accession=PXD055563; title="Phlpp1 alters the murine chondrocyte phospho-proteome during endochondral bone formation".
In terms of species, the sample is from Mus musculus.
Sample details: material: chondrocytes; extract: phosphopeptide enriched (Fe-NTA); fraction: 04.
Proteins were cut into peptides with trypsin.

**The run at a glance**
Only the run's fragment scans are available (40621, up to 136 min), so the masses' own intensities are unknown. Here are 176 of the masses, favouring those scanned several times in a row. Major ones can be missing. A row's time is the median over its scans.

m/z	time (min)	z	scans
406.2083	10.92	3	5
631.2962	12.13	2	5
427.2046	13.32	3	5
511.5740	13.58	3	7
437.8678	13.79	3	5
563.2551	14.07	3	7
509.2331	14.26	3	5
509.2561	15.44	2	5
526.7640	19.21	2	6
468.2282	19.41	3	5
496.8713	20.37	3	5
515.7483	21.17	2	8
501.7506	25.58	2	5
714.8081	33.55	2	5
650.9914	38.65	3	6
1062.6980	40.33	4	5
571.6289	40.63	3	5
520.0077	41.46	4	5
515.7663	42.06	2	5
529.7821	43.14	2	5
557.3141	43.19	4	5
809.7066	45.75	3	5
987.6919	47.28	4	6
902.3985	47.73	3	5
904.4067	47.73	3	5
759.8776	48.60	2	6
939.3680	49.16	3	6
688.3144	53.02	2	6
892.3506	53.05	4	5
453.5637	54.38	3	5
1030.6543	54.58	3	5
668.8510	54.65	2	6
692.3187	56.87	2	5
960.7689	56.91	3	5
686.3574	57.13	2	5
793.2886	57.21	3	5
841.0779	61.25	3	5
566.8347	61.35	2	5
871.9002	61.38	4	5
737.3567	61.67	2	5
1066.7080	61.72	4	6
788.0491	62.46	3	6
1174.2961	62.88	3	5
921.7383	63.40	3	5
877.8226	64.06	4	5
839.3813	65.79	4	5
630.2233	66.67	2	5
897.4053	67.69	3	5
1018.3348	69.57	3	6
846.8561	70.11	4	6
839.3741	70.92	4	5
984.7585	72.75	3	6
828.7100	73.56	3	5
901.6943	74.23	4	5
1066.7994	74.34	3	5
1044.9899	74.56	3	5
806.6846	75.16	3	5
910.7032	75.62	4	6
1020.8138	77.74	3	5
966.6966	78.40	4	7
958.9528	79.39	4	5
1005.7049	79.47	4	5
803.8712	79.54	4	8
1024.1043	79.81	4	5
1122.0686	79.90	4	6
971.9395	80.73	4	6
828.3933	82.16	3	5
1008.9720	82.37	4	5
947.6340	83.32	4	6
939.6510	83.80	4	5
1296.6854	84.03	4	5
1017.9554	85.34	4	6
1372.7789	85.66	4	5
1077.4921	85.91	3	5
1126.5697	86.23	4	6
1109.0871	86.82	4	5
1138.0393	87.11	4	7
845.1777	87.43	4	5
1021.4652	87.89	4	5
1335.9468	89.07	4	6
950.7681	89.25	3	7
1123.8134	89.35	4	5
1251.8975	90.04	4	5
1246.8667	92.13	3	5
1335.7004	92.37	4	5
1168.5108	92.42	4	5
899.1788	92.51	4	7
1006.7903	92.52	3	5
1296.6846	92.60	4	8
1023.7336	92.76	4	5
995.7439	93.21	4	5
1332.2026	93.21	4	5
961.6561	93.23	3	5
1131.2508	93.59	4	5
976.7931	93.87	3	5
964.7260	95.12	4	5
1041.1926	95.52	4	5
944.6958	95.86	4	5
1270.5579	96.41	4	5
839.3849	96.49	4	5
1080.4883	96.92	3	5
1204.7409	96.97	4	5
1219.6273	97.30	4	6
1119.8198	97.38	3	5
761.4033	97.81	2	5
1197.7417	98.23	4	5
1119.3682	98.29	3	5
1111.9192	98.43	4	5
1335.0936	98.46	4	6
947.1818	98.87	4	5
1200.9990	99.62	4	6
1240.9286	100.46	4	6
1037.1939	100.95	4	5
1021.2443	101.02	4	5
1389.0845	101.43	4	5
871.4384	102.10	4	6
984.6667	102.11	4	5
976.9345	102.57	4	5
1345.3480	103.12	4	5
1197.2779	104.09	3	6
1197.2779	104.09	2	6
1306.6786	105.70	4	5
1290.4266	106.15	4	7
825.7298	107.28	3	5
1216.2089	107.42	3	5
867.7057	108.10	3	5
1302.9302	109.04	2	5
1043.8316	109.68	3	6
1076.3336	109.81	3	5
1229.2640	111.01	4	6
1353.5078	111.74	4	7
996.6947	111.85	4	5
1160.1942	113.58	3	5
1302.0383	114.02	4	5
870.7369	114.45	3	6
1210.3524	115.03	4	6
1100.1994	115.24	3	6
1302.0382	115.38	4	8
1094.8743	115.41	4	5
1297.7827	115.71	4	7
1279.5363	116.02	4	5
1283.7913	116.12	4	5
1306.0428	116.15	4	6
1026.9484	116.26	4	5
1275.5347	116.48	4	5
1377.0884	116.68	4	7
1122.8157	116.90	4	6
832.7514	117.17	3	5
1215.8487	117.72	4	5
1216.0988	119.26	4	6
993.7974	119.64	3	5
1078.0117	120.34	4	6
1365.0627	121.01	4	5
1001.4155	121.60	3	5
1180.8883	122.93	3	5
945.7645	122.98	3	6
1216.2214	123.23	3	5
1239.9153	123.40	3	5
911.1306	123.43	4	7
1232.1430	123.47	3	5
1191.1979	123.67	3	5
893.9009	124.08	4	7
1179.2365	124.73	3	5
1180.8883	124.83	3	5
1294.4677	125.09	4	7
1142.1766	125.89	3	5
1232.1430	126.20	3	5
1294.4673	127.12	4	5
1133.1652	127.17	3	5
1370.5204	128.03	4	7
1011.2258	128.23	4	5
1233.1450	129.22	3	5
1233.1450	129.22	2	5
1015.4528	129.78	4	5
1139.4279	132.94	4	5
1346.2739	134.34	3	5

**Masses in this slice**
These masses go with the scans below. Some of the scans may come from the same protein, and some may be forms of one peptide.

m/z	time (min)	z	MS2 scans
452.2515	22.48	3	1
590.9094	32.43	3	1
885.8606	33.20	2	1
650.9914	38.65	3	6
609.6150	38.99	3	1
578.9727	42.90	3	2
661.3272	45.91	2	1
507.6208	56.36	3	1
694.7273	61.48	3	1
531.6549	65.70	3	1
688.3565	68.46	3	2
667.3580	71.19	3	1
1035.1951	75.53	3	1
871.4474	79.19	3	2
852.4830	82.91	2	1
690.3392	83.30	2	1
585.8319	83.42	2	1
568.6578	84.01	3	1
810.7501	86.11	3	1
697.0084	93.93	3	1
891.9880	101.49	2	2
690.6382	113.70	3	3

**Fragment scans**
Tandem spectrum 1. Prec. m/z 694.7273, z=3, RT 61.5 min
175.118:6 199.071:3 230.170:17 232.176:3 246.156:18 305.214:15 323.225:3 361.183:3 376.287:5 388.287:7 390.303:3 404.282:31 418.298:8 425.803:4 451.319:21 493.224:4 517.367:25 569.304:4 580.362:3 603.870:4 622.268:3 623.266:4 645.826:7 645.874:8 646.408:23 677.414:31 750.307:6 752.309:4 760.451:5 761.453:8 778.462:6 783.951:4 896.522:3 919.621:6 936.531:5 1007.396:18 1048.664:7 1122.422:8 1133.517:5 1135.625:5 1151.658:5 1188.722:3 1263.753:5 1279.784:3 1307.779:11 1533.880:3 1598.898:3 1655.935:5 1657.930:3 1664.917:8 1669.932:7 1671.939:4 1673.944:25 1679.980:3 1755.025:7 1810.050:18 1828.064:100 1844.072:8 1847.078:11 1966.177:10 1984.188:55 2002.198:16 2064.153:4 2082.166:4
Explained peaks:
  451.319 y1 +K[TMTpro]
  580.362 y2 +E
  677.414 y3 +P
  778.462 y4 +T
  936.531 y6 +GT
  418.298 b1 +[TMTpro]-L
  425.803 b2++ +K[TMTpro]
  760.451 y4-H2O
  783.951 y9-H3PO4++
  919.621 b3-H3PO4
  1048.664 b4-H3PO4
  603.870 b6-H3PO4++
  1307.779 b7-H3PO4
  1533.880 b9-H3PO4
  390.303 a1
  2082.166 precursor
  305.214 cleaved tag
Hits:
* [TMTpro]-LK[TMTpro]S[Phospho]EGTTPEK[TMTpro] - confident, 98%

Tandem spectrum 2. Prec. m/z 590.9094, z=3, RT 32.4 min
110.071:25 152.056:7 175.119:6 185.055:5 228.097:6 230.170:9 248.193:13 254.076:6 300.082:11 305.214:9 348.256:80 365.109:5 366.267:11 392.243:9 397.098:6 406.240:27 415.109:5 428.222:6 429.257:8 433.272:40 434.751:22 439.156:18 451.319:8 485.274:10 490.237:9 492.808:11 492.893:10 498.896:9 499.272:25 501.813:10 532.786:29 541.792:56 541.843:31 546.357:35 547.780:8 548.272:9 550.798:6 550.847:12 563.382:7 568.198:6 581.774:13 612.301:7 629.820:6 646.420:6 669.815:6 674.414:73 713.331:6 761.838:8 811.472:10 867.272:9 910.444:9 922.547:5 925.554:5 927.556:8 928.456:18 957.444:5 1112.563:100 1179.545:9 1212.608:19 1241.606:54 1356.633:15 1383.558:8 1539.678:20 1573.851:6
Explained peaks:
  433.272 b1 +[TMTpro]-Q
  546.357 b2 +L
  674.414 b3 +Q
  811.472 b4 +H
  406.240 b4++
  434.751 b5++ +G
  499.272 b6++ +E
  1112.563 b7 +D
  1241.606 b8 +E
  1356.633 b9 +D
  547.780 b7-H2O++
  548.272 b7-NH3++
  612.301 b8-H2O++
  669.815 b9-H2O++
  713.331 b10-H3PO4++
  646.420 a3
  439.156 int(HGED)
  110.071 imm H
  305.214 cleaved tag
Hits:
* [TMTpro]-QLQHGEDEDS[Phospho]DN - confident, 99%

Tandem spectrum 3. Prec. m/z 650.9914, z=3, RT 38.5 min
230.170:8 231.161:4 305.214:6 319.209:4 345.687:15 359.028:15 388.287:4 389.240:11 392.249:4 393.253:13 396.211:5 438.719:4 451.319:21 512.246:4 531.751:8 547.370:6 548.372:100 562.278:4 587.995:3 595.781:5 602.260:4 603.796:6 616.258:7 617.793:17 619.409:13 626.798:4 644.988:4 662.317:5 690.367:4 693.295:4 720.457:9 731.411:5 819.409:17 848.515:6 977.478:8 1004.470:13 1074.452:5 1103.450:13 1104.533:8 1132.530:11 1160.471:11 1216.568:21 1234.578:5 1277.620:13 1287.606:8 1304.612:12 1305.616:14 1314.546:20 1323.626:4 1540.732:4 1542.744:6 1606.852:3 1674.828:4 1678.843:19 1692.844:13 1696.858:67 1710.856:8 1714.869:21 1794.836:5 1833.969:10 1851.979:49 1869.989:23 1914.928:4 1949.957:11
Explained peaks:
  451.319 y1 +K[TMTpro]
  548.372 y2 +P
  619.409 y3 +A
  720.457 y4 +T
  848.515 y6 +GA
  231.161 b1++ +[TMTpro]-R
  1103.450 b6
  1160.471 b7 +G
  616.258 b8++ +A
  690.367 b3-H3PO4
  345.687 b3-H3PO4++
  819.409 b4-H3PO4
  438.719 b5-H3PO4++
  531.751 b7-H3PO4++
  1234.578 b9-H3PO4
  1314.546 b9-H2O
  617.793 b9-H3PO4++
  1305.616 b10-H3PO4
  693.295 b10-H2O++
  644.988 precursor-H2O+++
  305.214 cleaved tag
Hits:
* [TMTpro]-RC[Carbamidomethyl]S[Phospho]EGEGATAPK[TMTpro] - confident, 99%

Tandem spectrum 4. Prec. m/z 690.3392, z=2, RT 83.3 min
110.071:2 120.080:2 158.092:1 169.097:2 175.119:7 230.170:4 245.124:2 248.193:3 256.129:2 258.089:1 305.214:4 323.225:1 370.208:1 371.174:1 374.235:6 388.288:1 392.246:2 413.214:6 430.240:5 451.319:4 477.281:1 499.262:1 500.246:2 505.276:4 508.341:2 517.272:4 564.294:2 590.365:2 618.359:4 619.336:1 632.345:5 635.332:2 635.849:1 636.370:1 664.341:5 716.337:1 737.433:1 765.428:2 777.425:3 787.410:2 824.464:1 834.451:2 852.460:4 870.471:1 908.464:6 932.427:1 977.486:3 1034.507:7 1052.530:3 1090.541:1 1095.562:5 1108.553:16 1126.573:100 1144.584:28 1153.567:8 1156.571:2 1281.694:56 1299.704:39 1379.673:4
Explained peaks:
  175.119 y1 +R
  430.240 y4 +PAS
  517.272 y5 +S
  664.341 y6 +F
  777.425 y7 +I
  908.464 y8 +M
  716.337 b3 +[TMTpro]-S[Phospho]MI
  158.092 y1-NH3
  245.124 y2-NH3
  413.214 y4-NH3
  499.262 y5-H2O
  500.246 y5-NH3
  505.276 b2-H3PO4
  618.359 b3-H3PO4
  765.428 b4-H3PO4
  852.460 b5-H3PO4
  932.427 b5-H2O
  1379.673 precursor
  120.080 imm F
  305.214 cleaved tag
Hits:
* [TMTpro]-S[Phospho]MIFSPASR - confident, 99%

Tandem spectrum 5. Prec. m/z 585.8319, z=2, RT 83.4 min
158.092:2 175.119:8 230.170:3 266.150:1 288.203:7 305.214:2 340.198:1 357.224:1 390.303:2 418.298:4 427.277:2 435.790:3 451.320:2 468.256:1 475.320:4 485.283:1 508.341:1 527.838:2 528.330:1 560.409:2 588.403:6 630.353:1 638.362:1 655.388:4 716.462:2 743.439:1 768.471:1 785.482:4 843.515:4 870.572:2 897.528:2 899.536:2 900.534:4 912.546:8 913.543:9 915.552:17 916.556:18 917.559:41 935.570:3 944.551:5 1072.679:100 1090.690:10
Explained peaks:
  175.119 y1 +R
  288.203 y2 +L
  418.298 b1 +[TMTpro]-L
  475.320 b2 +G
  588.403 b3 +L
  716.462 b4 +Q
  158.092 y1-NH3
  357.224 y3-H3PO4
  485.283 y4-H3PO4
  655.388 y6-H3PO4
  785.482 b5-H3PO4
  390.303 a1
  560.409 a3
  305.214 cleaved tag
Hits:
* [TMTpro]-LGLQS[Phospho]LR - confident, 99%

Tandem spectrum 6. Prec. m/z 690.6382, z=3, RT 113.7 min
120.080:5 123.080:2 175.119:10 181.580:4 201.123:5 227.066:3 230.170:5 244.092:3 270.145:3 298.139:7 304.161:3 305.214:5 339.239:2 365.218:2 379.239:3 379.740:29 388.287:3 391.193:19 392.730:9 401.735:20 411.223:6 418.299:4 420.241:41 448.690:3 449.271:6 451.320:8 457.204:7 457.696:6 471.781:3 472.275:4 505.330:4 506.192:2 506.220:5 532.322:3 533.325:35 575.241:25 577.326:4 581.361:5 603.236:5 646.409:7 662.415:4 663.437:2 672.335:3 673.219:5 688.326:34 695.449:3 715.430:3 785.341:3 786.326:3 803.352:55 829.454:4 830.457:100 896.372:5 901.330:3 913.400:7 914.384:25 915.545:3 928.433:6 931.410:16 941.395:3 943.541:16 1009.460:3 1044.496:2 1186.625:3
Explained peaks:
  175.119 y1 +R
  304.161 y2 +E
  391.193 y3 +S
  506.220 y4 +D
  673.219 y5 +S[Phospho]
  901.330 y7 +DI
  420.241 b1 +[TMTpro]-D
  533.325 b2 +L
  646.409 b3 +L
  928.433 b5 +S[Phospho]D
  575.241 y5-H3PO4
  688.326 y6-H3PO4
  803.352 y7-H3PO4
  931.410 y8-H3PO4
  506.192 y8-H2O++
  1044.496 y9-H3PO4
  715.430 b4-H3PO4
  830.457 b5-H3PO4
  943.541 b6-H3PO4
  1186.625 b8-H3PO4
  505.330 a2
  244.092 int(QD)
  305.214 cleaved tag
Hits:
* [TMTpro]-DLLS[Phospho]DLQDIS[Phospho]DSER - confident, 99%

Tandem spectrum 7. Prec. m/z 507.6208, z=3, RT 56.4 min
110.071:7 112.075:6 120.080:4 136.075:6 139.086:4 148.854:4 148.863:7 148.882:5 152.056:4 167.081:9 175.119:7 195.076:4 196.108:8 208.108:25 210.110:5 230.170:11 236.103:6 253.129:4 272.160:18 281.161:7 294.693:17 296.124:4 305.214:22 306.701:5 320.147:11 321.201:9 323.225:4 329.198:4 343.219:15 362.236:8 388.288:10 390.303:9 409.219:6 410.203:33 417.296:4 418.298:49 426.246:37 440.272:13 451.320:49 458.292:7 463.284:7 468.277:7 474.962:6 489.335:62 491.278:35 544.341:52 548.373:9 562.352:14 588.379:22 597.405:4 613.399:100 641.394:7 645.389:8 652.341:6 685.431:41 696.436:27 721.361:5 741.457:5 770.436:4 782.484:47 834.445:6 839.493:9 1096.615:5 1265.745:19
Explained peaks:
  451.320 y1 +K[TMTpro]
  588.379 y2 +H
  294.693 y2++
  685.431 y3 +P
  343.219 y3++
  782.484 y4 +P
  440.272 y5++ +P
  418.298 b1 +[TMTpro]-L
  544.341 b3-H3PO4
  641.394 b4-H3PO4
  721.361 b4-H2O
  390.303 a1
  474.962 precursor-H3PO4+++
  110.071 imm H
  305.214 cleaved tag
Hits:
* [TMTpro]-LGS[Phospho]PPPHK[TMTpro] - confident, 99%

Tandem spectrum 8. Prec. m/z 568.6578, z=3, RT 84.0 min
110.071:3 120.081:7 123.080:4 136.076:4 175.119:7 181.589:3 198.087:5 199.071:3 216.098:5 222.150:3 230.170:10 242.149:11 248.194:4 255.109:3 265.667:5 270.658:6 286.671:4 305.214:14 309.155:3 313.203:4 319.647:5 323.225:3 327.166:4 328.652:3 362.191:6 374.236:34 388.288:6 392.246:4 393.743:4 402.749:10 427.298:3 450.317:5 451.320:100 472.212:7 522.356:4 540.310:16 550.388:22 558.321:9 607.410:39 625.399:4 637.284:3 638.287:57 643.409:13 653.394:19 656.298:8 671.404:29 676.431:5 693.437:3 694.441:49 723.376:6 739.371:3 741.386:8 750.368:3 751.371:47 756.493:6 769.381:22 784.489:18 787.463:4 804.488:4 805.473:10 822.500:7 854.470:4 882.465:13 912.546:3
Explained peaks:
  451.320 y1 +K[TMTpro]
  550.388 y2 +V
  607.410 y3 +G
  694.441 y4 +S
  822.500 y5 +Q
  472.212 b1 +[TMTpro]-S[Phospho]
  656.298 b3 +PS
  769.381 b4 +L
  882.465 b5 +L
  676.431 y4-H2O
  804.488 y5-H2O
  805.473 y5-NH3
  402.749 y5-H2O++
  558.321 b3-H3PO4
  638.287 b3-H2O
  671.404 b4-H3PO4
  751.371 b4-H2O
  784.489 b5-H3PO4
  912.546 b6-H3PO4
  741.386 a4
  854.470 a5
  198.087 int(QS-H2O)
  216.098 int(QS)
  242.149 int(LQ)
  305.214 cleaved tag
Hits:
* [TMTpro]-S[Phospho]PSLLQSGVK[TMTpro] - confident, 99%

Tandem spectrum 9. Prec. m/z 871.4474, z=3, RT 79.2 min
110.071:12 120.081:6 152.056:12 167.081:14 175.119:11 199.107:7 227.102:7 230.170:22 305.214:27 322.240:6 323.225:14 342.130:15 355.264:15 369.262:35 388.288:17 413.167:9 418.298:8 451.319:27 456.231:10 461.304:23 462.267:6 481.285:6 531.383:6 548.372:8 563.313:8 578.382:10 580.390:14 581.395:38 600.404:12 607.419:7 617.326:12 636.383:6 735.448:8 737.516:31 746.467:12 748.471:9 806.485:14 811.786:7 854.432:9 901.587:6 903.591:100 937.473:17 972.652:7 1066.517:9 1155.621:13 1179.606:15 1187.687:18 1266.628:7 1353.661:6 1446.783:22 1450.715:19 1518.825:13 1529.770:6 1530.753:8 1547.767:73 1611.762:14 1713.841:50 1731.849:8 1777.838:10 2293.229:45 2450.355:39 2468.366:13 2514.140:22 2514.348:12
Explained peaks:
  175.119 y1 +R
  462.267 y4 +LSS
  563.313 y5 +T
  854.432 y7 +YQ
  1611.762 y14
  737.516 b1 +[TMTpro]-K[TMTpro]
  369.262 b1++
  937.473 y8-CH4SO
  1066.517 y9-CH4SO
  1179.606 y10-CH4SO
  1266.628 y11-CH4SO
  1353.661 y12-CH4SO
  1450.715 y13-CH4SO
  1547.767 y14-CH4SO
  1777.838 y16-H3PO4
  903.591 b3-H3PO4
  636.383 b7-H3PO4++
  305.214 cleaved tag
Hits:
* [TMTpro]-K[TMTpro]PS[Phospho]PPSSLEM[Oxidation]YQTLSSR - doubtful, 35%
* [TMTpro]-K[TMTpro]PSPPSS[Phospho]LEM[Oxidation]YQTLSSR - doubtful, 30%
* [TMTpro]-K[TMTpro]PSPPS[Phospho]SLEM[Oxidation]YQTLSSR - doubtful, 20%
The peaks do not settle the modification site.

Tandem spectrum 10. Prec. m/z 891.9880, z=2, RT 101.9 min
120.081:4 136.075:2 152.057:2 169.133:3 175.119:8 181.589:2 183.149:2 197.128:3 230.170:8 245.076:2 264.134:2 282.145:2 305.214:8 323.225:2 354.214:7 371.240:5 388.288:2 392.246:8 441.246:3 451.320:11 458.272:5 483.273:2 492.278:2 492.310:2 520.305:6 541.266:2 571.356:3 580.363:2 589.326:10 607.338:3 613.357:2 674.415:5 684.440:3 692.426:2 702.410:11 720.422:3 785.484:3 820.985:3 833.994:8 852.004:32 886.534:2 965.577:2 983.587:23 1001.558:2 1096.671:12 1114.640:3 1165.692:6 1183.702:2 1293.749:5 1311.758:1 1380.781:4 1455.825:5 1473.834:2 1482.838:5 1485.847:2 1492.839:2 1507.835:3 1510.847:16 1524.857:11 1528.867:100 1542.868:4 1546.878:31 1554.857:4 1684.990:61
Explained peaks:
  175.119 y1 +R
  371.240 y3 +PV
  458.272 y4 +S
  571.356 y5 +L
  684.440 y6 +L
  785.484 y7 +T
  886.534 y8 +T
  983.587 y9 +P
  1096.671 y10 +L
  392.246 b1 +[TMTpro]-S
  520.305 b2 +Q
  354.214 y3-NH3
  441.246 y4-NH3
  965.577 y9-H2O
  1165.692 y11-H3PO4
  1293.749 y12-H3PO4
  589.326 b3-H3PO4
  702.410 b4-H3PO4
  1001.558 b7-H3PO4
  1114.640 b8-H3PO4
  492.310 a2
  613.357 int(PTTLLS)
  305.214 cleaved tag
Hits:
* [TMTpro]-SQS[Phospho]LPTTLLSPVR - confident, 98%

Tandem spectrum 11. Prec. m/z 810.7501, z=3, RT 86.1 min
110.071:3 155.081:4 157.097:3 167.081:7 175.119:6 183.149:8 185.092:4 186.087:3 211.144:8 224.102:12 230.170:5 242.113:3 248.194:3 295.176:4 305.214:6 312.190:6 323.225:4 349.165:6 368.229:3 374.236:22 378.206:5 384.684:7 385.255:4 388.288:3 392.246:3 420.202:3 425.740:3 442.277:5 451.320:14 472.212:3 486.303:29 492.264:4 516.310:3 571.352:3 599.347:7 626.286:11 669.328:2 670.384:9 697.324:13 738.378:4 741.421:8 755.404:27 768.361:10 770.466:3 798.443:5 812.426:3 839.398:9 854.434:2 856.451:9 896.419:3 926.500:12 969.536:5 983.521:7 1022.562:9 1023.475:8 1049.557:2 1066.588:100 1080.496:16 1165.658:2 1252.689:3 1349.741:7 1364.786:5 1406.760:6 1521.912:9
Explained peaks:
  175.119 y1 +R
  385.255 y3 +PI
  486.303 y4 +T
  755.404 y7 +PGD
  378.206 y7++
  856.451 y8 +T
  969.536 y9 +L
  1066.588 y10 +P
  1165.658 y11 +V
  1252.689 y12 +S
  1349.741 y13 +P
  1406.760 y14 +G
  472.212 b1 +[TMTpro]-S[Phospho]
  626.286 b3 +PG
  697.324 b4 +A
  768.361 b5 +A
  839.398 b6 +A
  896.419 b7 +G
  368.229 y3-NH3
  738.378 y7-NH3
  1049.557 y10-NH3
  599.347 b4-H3PO4
  670.384 b5-H3PO4
  741.421 b6-H3PO4
  798.443 b7-H3PO4
  926.500 b8-H3PO4
  983.521 b9-H3PO4
  669.328 a4
  155.081 int(PG)
  157.097 int(PS-CO)
  167.081 int(PS-H2O)
  183.149 int(PL-CO)
  185.092 int(PS)
  186.087 int(GQ)
  211.144 int(PL)
  224.102 int(GPS-H2O)
  242.113 int(GPS)
  312.190 int(PLT)
  305.214 cleaved tag
Hits:
* [TMTpro]-S[Phospho]PGAAAGQGPSVPLTPGDTPIR - confident, 99%

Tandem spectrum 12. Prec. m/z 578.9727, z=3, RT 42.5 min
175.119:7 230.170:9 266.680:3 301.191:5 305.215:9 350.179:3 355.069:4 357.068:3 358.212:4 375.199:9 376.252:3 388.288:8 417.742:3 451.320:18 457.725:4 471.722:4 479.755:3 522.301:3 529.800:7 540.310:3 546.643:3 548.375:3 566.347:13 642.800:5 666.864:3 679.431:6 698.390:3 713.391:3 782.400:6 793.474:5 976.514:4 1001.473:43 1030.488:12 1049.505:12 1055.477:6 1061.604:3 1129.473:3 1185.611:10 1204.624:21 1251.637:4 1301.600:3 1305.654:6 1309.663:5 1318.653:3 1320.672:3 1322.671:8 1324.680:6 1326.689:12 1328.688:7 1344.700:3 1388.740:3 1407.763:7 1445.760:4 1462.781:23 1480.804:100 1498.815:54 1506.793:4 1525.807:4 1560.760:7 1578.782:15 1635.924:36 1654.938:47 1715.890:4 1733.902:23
Explained peaks:
  451.320 y1 +K[TMTpro]
  566.347 y2 +D
  679.431 y3 +L
  793.474 y4 +N
  376.252 b1 +[TMTpro]-A
  266.680 b2++ +R
  350.179 b3++ +S[Phospho]
  471.722 b5++ +NE
  642.800 b8++ +NLD
  301.191 b3-H3PO4++
  358.212 b4-H3PO4++
  479.755 b6-H3PO4++
  305.215 cleaved tag
Hits:
* [TMTpro]-ARS[Phospho]NENLDK[TMTpro] - fairly confident, 90%

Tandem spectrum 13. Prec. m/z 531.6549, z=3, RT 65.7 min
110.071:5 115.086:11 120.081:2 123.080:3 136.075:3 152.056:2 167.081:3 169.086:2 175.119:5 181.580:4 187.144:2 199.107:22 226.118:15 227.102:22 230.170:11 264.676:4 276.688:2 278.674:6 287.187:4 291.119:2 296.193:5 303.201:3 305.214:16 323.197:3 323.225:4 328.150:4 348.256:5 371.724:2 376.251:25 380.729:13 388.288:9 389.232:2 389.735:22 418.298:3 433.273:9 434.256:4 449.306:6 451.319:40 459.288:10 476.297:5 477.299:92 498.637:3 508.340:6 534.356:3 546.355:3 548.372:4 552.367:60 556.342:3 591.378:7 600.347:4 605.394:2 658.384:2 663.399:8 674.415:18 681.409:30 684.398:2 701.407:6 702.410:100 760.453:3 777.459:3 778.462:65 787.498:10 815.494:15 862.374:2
Explained peaks:
  451.319 y1 +K[TMTpro]
  552.367 y2 +T
  276.688 y2++
  681.409 y3 +E
  778.462 y4 +P
  389.735 y4++
  376.251 b1 +[TMTpro]-A
  477.299 b2 +T
  702.410 b4 +PQ
  815.494 b5 +I
  534.356 y2-H2O
  663.399 y3-H2O
  760.453 y4-H2O
  380.729 y4-H2O++
  600.347 y8-H2O++
  459.288 b2-H2O
  556.342 b3-H2O
  684.398 b4-H2O
  348.256 a1
  449.306 a2
  546.355 a3
  674.415 a4
  787.498 a5
  199.107 int(TP)
  226.118 int(PQ)
  227.102 int(PE)
  328.150 int(PET)
  305.214 cleaved tag
Hits:
* [TMTpro]-ATPQIPETK[TMTpro] - confident, 99%

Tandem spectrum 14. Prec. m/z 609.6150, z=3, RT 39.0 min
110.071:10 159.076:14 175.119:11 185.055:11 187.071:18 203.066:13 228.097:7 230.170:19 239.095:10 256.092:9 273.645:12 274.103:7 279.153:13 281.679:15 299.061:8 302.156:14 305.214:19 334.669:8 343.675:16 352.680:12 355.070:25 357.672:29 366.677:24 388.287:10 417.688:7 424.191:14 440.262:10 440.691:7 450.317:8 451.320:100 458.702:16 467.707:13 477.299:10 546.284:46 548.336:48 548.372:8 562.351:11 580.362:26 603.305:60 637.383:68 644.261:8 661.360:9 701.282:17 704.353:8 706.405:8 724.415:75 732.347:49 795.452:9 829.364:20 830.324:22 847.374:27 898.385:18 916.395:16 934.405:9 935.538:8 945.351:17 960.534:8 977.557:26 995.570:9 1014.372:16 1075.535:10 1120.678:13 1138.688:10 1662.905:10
Explained peaks:
  451.320 y1 +K[TMTpro]
  580.362 y2 +E
  637.383 y3 +G
  724.415 y4 +S
  795.452 y5 +A
  644.261 b3 +[TMTpro]-GS[Phospho]D
  701.282 b4 +G
  830.324 b5 +E
  945.351 b6 +D
  562.351 y2-H2O
  281.679 y2-H2O++
  706.405 y4-H2O
  546.284 b3-H3PO4
  603.305 b4-H3PO4
  732.347 b5-H3PO4
  847.374 b6-H3PO4
  934.405 b7-H3PO4
  1014.372 b7-H2O
  159.076 int(SA)
  185.055 int(DS-H2O)
  187.071 int(GE)
  203.066 int(DS)
  256.092 int(DSA-H2O)
  274.103 int(DSA)
  305.214 cleaved tag
Hits:
* [TMTpro]-GS[Phospho]DGEDSASGEK[TMTpro] - confident, 99%

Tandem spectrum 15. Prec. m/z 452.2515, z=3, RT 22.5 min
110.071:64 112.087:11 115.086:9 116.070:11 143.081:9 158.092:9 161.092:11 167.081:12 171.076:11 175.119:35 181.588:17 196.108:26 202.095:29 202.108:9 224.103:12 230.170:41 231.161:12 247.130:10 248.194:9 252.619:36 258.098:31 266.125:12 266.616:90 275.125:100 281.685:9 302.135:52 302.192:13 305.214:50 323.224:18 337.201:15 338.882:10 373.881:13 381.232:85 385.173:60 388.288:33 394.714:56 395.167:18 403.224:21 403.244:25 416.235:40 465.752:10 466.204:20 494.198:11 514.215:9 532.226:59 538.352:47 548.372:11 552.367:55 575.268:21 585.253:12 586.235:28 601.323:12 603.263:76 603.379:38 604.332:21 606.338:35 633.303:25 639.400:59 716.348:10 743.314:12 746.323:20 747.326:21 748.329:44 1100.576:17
Explained peaks:
  552.367 y2 +TK[TMTpro]
  639.400 y3 +S
  275.125 b2 +HH
  202.095 b3++ +Q
  532.226 b4 +E
  266.616 b4++
  603.263 b5 +A
  302.135 b5++
  716.348 b6 +L
  385.173 b3-H2O
  514.215 b4-H2O
  585.253 b5-H2O
  586.235 b5-NH3
  247.130 a2
  575.268 a5
  266.125 int(HQ)
  395.167 int(HQE)
  466.204 int(HQEA)
  110.071 imm H
  305.214 cleaved tag
Hits:
* HHQEALSTK[TMTpro] - confident, 99%

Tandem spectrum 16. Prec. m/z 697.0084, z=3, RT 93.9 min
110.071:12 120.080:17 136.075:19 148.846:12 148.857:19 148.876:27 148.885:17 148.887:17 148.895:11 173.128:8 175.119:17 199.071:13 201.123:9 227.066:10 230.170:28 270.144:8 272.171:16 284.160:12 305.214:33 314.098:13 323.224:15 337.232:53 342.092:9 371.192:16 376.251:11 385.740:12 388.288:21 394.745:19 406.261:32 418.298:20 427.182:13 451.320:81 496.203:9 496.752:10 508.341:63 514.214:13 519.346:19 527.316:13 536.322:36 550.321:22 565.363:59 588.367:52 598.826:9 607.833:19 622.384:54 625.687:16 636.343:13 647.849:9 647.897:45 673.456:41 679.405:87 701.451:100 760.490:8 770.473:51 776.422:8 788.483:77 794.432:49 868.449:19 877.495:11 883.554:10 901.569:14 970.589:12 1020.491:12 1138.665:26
Explained peaks:
  451.320 y1 +K[TMTpro]
  508.341 y2 +G
  565.363 y3 +G
  622.384 y4 +G
  679.405 y5 +G
  794.432 y6 +D
  406.261 b1 +[TMTpro]-T
  519.346 b2 +L
  776.422 y6-H2O
  496.752 y8-H3PO4++
  588.367 b3-H3PO4
  701.451 b4-H3PO4
  788.483 b5-H3PO4
  868.449 b5-H2O
  901.569 b6-H3PO4
  173.128 int(IS-CO)
  201.123 int(IS)
  305.214 cleaved tag
Hits:
* [TMTpro]-TLS[Phospho]ISLS[Phospho]EDGGGGK[TMTpro] - confident, 98%

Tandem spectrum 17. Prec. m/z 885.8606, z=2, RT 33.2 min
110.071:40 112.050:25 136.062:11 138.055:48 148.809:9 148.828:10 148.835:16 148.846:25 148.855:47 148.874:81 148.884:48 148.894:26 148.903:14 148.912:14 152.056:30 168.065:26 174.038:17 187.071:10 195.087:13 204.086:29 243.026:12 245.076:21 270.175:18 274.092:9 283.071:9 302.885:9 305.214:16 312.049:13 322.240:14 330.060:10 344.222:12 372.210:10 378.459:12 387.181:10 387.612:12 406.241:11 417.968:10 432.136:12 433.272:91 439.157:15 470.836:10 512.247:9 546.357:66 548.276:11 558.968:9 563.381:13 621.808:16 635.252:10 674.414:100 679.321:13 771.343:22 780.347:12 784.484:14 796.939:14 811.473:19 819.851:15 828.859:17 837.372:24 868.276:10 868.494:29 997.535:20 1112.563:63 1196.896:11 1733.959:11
The same neutral mass as scan 2, at another charge. Shared peaks include scan 2's b1, b2, b3, b4 and b7.
Explained peaks:
  433.272 b1 +[TMTpro]-Q
  546.357 b2 +L
  674.414 b3 +Q
  811.473 b4 +H
  868.494 b5 +G
  997.535 b6 +E
  1112.563 b7 +D
  432.136 y4-H3PO4
  548.276 b7-NH3++
  439.157 int(HGED)
  110.071 imm H
  305.214 cleaved tag
Hits:
* [TMTpro]-QLQHGEDEDS[Phospho]DN - confident, 99%

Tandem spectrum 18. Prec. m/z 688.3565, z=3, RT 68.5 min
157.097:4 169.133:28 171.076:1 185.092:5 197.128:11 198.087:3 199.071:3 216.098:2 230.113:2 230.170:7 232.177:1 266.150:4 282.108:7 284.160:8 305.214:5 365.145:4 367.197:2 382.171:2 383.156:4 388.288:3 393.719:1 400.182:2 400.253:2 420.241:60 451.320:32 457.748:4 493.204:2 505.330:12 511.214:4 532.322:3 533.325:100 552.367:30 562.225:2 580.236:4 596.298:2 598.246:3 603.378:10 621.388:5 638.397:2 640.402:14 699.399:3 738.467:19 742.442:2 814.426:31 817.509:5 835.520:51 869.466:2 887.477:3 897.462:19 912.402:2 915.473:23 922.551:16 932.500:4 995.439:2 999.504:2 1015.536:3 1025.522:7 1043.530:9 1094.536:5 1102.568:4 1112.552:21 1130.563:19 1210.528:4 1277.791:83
Explained peaks:
  451.320 y1 +K[TMTpro]
  552.367 y2 +T
  738.467 y4 +VS
  835.520 y5 +P
  922.551 y6 +S
  420.241 b1 +[TMTpro]-D
  533.325 b2 +I
  912.402 b5 +PS[Phospho]D
  621.388 y3-H2O
  817.509 y5-H2O
  699.399 b4-H3PO4
  814.426 b5-H3PO4
  915.473 b6-H3PO4
  995.439 b6-H2O
  1043.530 b7-H3PO4
  1130.563 b8-H3PO4
  1210.528 b8-H2O
  505.330 a2
  157.097 int(SP-CO)
  169.133 int(PV-CO)
  185.092 int(SP)
  197.128 int(PV)
  198.087 int(QS-H2O)
  216.098 int(QS)
  230.113 int(TQ)
  266.150 int(SPV-H2O)
  284.160 int(SPV)
  305.214 cleaved tag
Hits:
* [TMTpro]-DIPS[Phospho]DTQSPVSTK[TMTpro] - confident, 99%

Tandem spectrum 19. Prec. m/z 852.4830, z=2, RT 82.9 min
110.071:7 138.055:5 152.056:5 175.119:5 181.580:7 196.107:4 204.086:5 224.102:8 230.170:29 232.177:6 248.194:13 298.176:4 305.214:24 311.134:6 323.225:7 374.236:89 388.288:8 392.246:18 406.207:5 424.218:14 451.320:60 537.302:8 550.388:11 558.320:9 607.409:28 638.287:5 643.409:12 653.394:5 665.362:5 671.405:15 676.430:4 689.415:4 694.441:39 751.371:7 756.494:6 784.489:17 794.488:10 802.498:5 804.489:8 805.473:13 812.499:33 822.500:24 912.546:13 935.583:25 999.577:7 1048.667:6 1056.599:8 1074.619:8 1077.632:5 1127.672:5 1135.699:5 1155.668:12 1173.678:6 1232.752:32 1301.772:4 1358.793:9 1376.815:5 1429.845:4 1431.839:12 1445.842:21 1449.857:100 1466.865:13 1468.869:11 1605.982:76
The same neutral mass as scan 8, in a different charge state. Recurring here: that scan's y1, y2, y3, y4 and y5.
Explained peaks:
  451.320 y1 +K[TMTpro]
  550.388 y2 +V
  607.409 y3 +G
  694.441 y4 +S
  822.500 y5 +Q
  935.583 y6 +L
  1048.667 y7 +L
  1135.699 y8 +S
  1232.752 y9 +P
  676.430 y4-H2O
  804.489 y5-H2O
  805.473 y5-NH3
  558.320 b3-H3PO4
  638.287 b3-H2O
  671.405 b4-H3PO4
  751.371 b4-H2O
  784.489 b5-H3PO4
  912.546 b6-H3PO4
  999.577 b7-H3PO4
  1056.599 b8-H3PO4
  1155.668 b9-H3PO4
  298.176 int(PSL)
  305.214 cleaved tag
Hits:
* [TMTpro]-S[Phospho]PSLLQSGVK[TMTpro] - confident, 99%

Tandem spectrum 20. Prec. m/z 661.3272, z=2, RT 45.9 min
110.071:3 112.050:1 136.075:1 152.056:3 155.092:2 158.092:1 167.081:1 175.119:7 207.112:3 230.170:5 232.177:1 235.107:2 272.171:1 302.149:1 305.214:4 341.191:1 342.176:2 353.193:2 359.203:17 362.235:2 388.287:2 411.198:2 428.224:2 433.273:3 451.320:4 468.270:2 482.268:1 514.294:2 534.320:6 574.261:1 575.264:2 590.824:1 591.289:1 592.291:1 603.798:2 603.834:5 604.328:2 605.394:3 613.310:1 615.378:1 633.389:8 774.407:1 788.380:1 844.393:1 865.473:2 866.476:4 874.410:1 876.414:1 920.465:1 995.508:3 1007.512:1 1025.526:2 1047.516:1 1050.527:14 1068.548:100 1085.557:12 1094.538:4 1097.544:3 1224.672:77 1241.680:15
Explained peaks:
  175.119 y1 +R
  359.203 y3 +PS
  362.235 b1 +[TMTpro]-G
  433.273 b2 +A
  534.320 b3 +T
  633.389 b4 +V
  158.092 y1-NH3
  341.191 y3-H2O
  342.176 y3-NH3
  428.224 y4-H3PO4
  591.289 y5-H3PO4
  615.378 b4-H2O
  865.473 b6-H3PO4
  605.394 a4
  136.075 imm Y
  305.214 cleaved tag
Hits:
* [TMTpro]-GATVYS[Phospho]PSR - confident, 99%

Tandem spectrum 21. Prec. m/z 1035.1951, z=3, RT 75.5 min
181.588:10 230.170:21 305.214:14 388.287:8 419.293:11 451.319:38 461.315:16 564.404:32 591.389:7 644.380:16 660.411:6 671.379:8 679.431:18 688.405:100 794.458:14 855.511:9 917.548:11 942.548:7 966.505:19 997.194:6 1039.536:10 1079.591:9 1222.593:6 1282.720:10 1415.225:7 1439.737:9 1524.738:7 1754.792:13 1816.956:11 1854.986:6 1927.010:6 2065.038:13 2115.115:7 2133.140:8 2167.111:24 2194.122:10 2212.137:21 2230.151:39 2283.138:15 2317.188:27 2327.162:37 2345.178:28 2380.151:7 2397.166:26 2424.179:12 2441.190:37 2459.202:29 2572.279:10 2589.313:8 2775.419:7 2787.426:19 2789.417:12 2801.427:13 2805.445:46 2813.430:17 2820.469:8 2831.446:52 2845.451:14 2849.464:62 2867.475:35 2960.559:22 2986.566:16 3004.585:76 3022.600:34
Explained peaks:
  451.319 y1 +K[TMTpro]
  564.404 y2 +L
  679.431 y3 +D
  794.458 y4 +D
  966.505 y6 +GD
  1079.591 y7 +L
  461.315 b1 +[TMTpro]-R
  1282.720 b9
  1439.737 y10-H3PO4
  2380.151 y19-H2O
  688.405 b4-H2O
  942.548 b6-NH3
  1927.010 b16-H3PO4
  2212.137 b19-H3PO4
  2327.162 b20-H3PO4
  591.389 a3
  305.214 cleaved tag
Hits:
* [TMTpro]-RGTSPRPPEGGLGYS[Phospho]QLGDDDLK[TMTpro] - fairly confident, 85%
* [TMTpro]-RGTS[Phospho]PRPPEGGLGYSQLGDDDLK[TMTpro] - doubtful, 5%
The peaks do not settle the modification site.

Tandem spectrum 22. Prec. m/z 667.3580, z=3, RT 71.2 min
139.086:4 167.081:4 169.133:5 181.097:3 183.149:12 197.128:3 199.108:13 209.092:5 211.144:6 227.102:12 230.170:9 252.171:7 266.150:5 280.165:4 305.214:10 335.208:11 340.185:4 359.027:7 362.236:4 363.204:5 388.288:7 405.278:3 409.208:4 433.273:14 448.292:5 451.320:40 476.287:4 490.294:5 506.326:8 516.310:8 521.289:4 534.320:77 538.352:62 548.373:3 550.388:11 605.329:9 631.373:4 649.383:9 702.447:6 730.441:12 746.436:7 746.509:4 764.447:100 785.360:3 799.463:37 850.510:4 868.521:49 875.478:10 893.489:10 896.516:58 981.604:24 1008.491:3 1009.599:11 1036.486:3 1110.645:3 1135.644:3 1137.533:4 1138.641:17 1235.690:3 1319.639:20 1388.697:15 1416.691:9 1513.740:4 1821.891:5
Explained peaks:
  451.320 y1 +K[TMTpro]
  538.352 y2 +S
  764.447 y4 +PE
  893.489 y5 +E
  362.236 b1 +[TMTpro]-G
  433.273 b2 +A
  534.320 b3 +T
  631.373 b4 +P
  730.441 b5 +V
  649.383 y3-H2O
  746.436 y4-H2O
  875.478 y5-H2O
  516.310 b3-H2O
  799.463 b6-H3PO4
  896.516 b7-H3PO4
  1009.599 b8-H3PO4
  1138.641 b9-H3PO4
  1235.690 b10-H3PO4
  405.278 a2
  506.326 a3
  702.447 a5
  169.133 int(PV-CO)
  181.097 int(TP-H2O)
  183.149 int(PI-CO)
  197.128 int(PV)
  199.108 int(TP)
  209.092 int(EP-H2O)
  211.144 int(PI)
  227.102 int(EP)
  340.185 int(PIE)
  305.214 cleaved tag
Hits:
* [TMTpro]-GATPVS[Phospho]PIEPESK[TMTpro] - confident, 99%

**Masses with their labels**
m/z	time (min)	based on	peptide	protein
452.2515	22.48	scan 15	HHQEALSTK[TMTpro]	Mybbp1a
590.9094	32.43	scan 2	[TMTpro]-QLQHGEDEDS[Phospho]DN	Mybbp1a
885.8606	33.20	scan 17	[TMTpro]-QLQHGEDEDS[Phospho]DN	Mybbp1a
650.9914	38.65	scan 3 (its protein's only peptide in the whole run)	[TMTpro]-RC[Carbamidomethyl]S[Phospho]EGEGATAPK[TMTpro]	Usp36 (rests on one peptide)
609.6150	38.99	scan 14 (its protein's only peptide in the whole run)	[TMTpro]-GS[Phospho]DGEDSASGEK[TMTpro]	Espl1 (rests on one peptide)
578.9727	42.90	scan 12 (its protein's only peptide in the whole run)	[TMTpro]-ARS[Phospho]NENLDK[TMTpro]	Fyttd1 (rests on one peptide)
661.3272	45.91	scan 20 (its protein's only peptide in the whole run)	[TMTpro]-GATVYS[Phospho]PSR	Setd5 (rests on one peptide)
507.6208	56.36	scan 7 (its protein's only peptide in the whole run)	[TMTpro]-LGS[Phospho]PPPHK[TMTpro]	Swap70 (rests on one peptide)
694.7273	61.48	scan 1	[TMTpro]-LK[TMTpro]S[Phospho]EGTTPEK[TMTpro]	Mybbp1a
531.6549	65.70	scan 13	[TMTpro]-ATPQIPETK[TMTpro]	Mybbp1a
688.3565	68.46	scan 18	[TMTpro]-DIPS[Phospho]DTQSPVSTK[TMTpro]	Mybbp1a
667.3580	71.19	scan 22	[TMTpro]-GATPVS[Phospho]PIEPESK[TMTpro]	Mybbp1a
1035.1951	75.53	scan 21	[TMTpro]-RGTSPRPPEGGLGYS[Phospho]QLGDDDLK[TMTpro] (site uncertain)	Cdk11b
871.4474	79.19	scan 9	[TMTpro]-K[TMTpro]PS[Phospho]PPSSLEM[Oxidation]YQTLSSR (site uncertain)	Stim2
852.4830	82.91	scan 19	[TMTpro]-S[Phospho]PSLLQSGVK[TMTpro]	Mybbp1a
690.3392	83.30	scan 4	[TMTpro]-S[Phospho]MIFSPASR	Stim2
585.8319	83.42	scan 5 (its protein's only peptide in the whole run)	[TMTpro]-LGLQS[Phospho]LR	Arf4 (rests on one peptide)
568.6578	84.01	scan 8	[TMTpro]-S[Phospho]PSLLQSGVK[TMTpro]	Mybbp1a
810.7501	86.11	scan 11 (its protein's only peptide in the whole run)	[TMTpro]-S[Phospho]PGAAAGQGPSVPLTPGDTPIR	Fbf1 (rests on one peptide)
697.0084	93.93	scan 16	[TMTpro]-TLS[Phospho]ISLS[Phospho]EDGGGGK[TMTpro]	Itprid2
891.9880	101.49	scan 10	[TMTpro]-SQS[Phospho]LPTTLLSPVR	Itprid2
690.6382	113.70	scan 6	[TMTpro]-DLLS[Phospho]DLQDIS[Phospho]DSER	Cdk11b

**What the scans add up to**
- Scans 1, 2, 8, 13, 15, 17, 18, 19 and 22: 7 peptides of Myb-binding protein 1A (Mybbp1a, Q7TPV4). These scans cover residues 488-496, 713-724, 1157-1169, 1185-1194, 1275-1287, 1289-1297 and 1323-1332 of its 1344 residues.
- Scans 4 and 9: 2 peptides of Stromal interaction molecule 2 (Stim2, P83093). These scans cover residues 607-623 and 661-669 of its 746 residues.
- Scans 6 and 21: 2 peptides of Cyclin-dependent kinase 11B (Cdk11b, P24788). These scans cover residues 261-274 and 738-760 of its 784 residues.
- Scans 10 and 16: 2 peptides of Protein ITPRID2 (Itprid2, Q922B9). These scans cover residues 324-337 and 736-748 of its 1252 residues.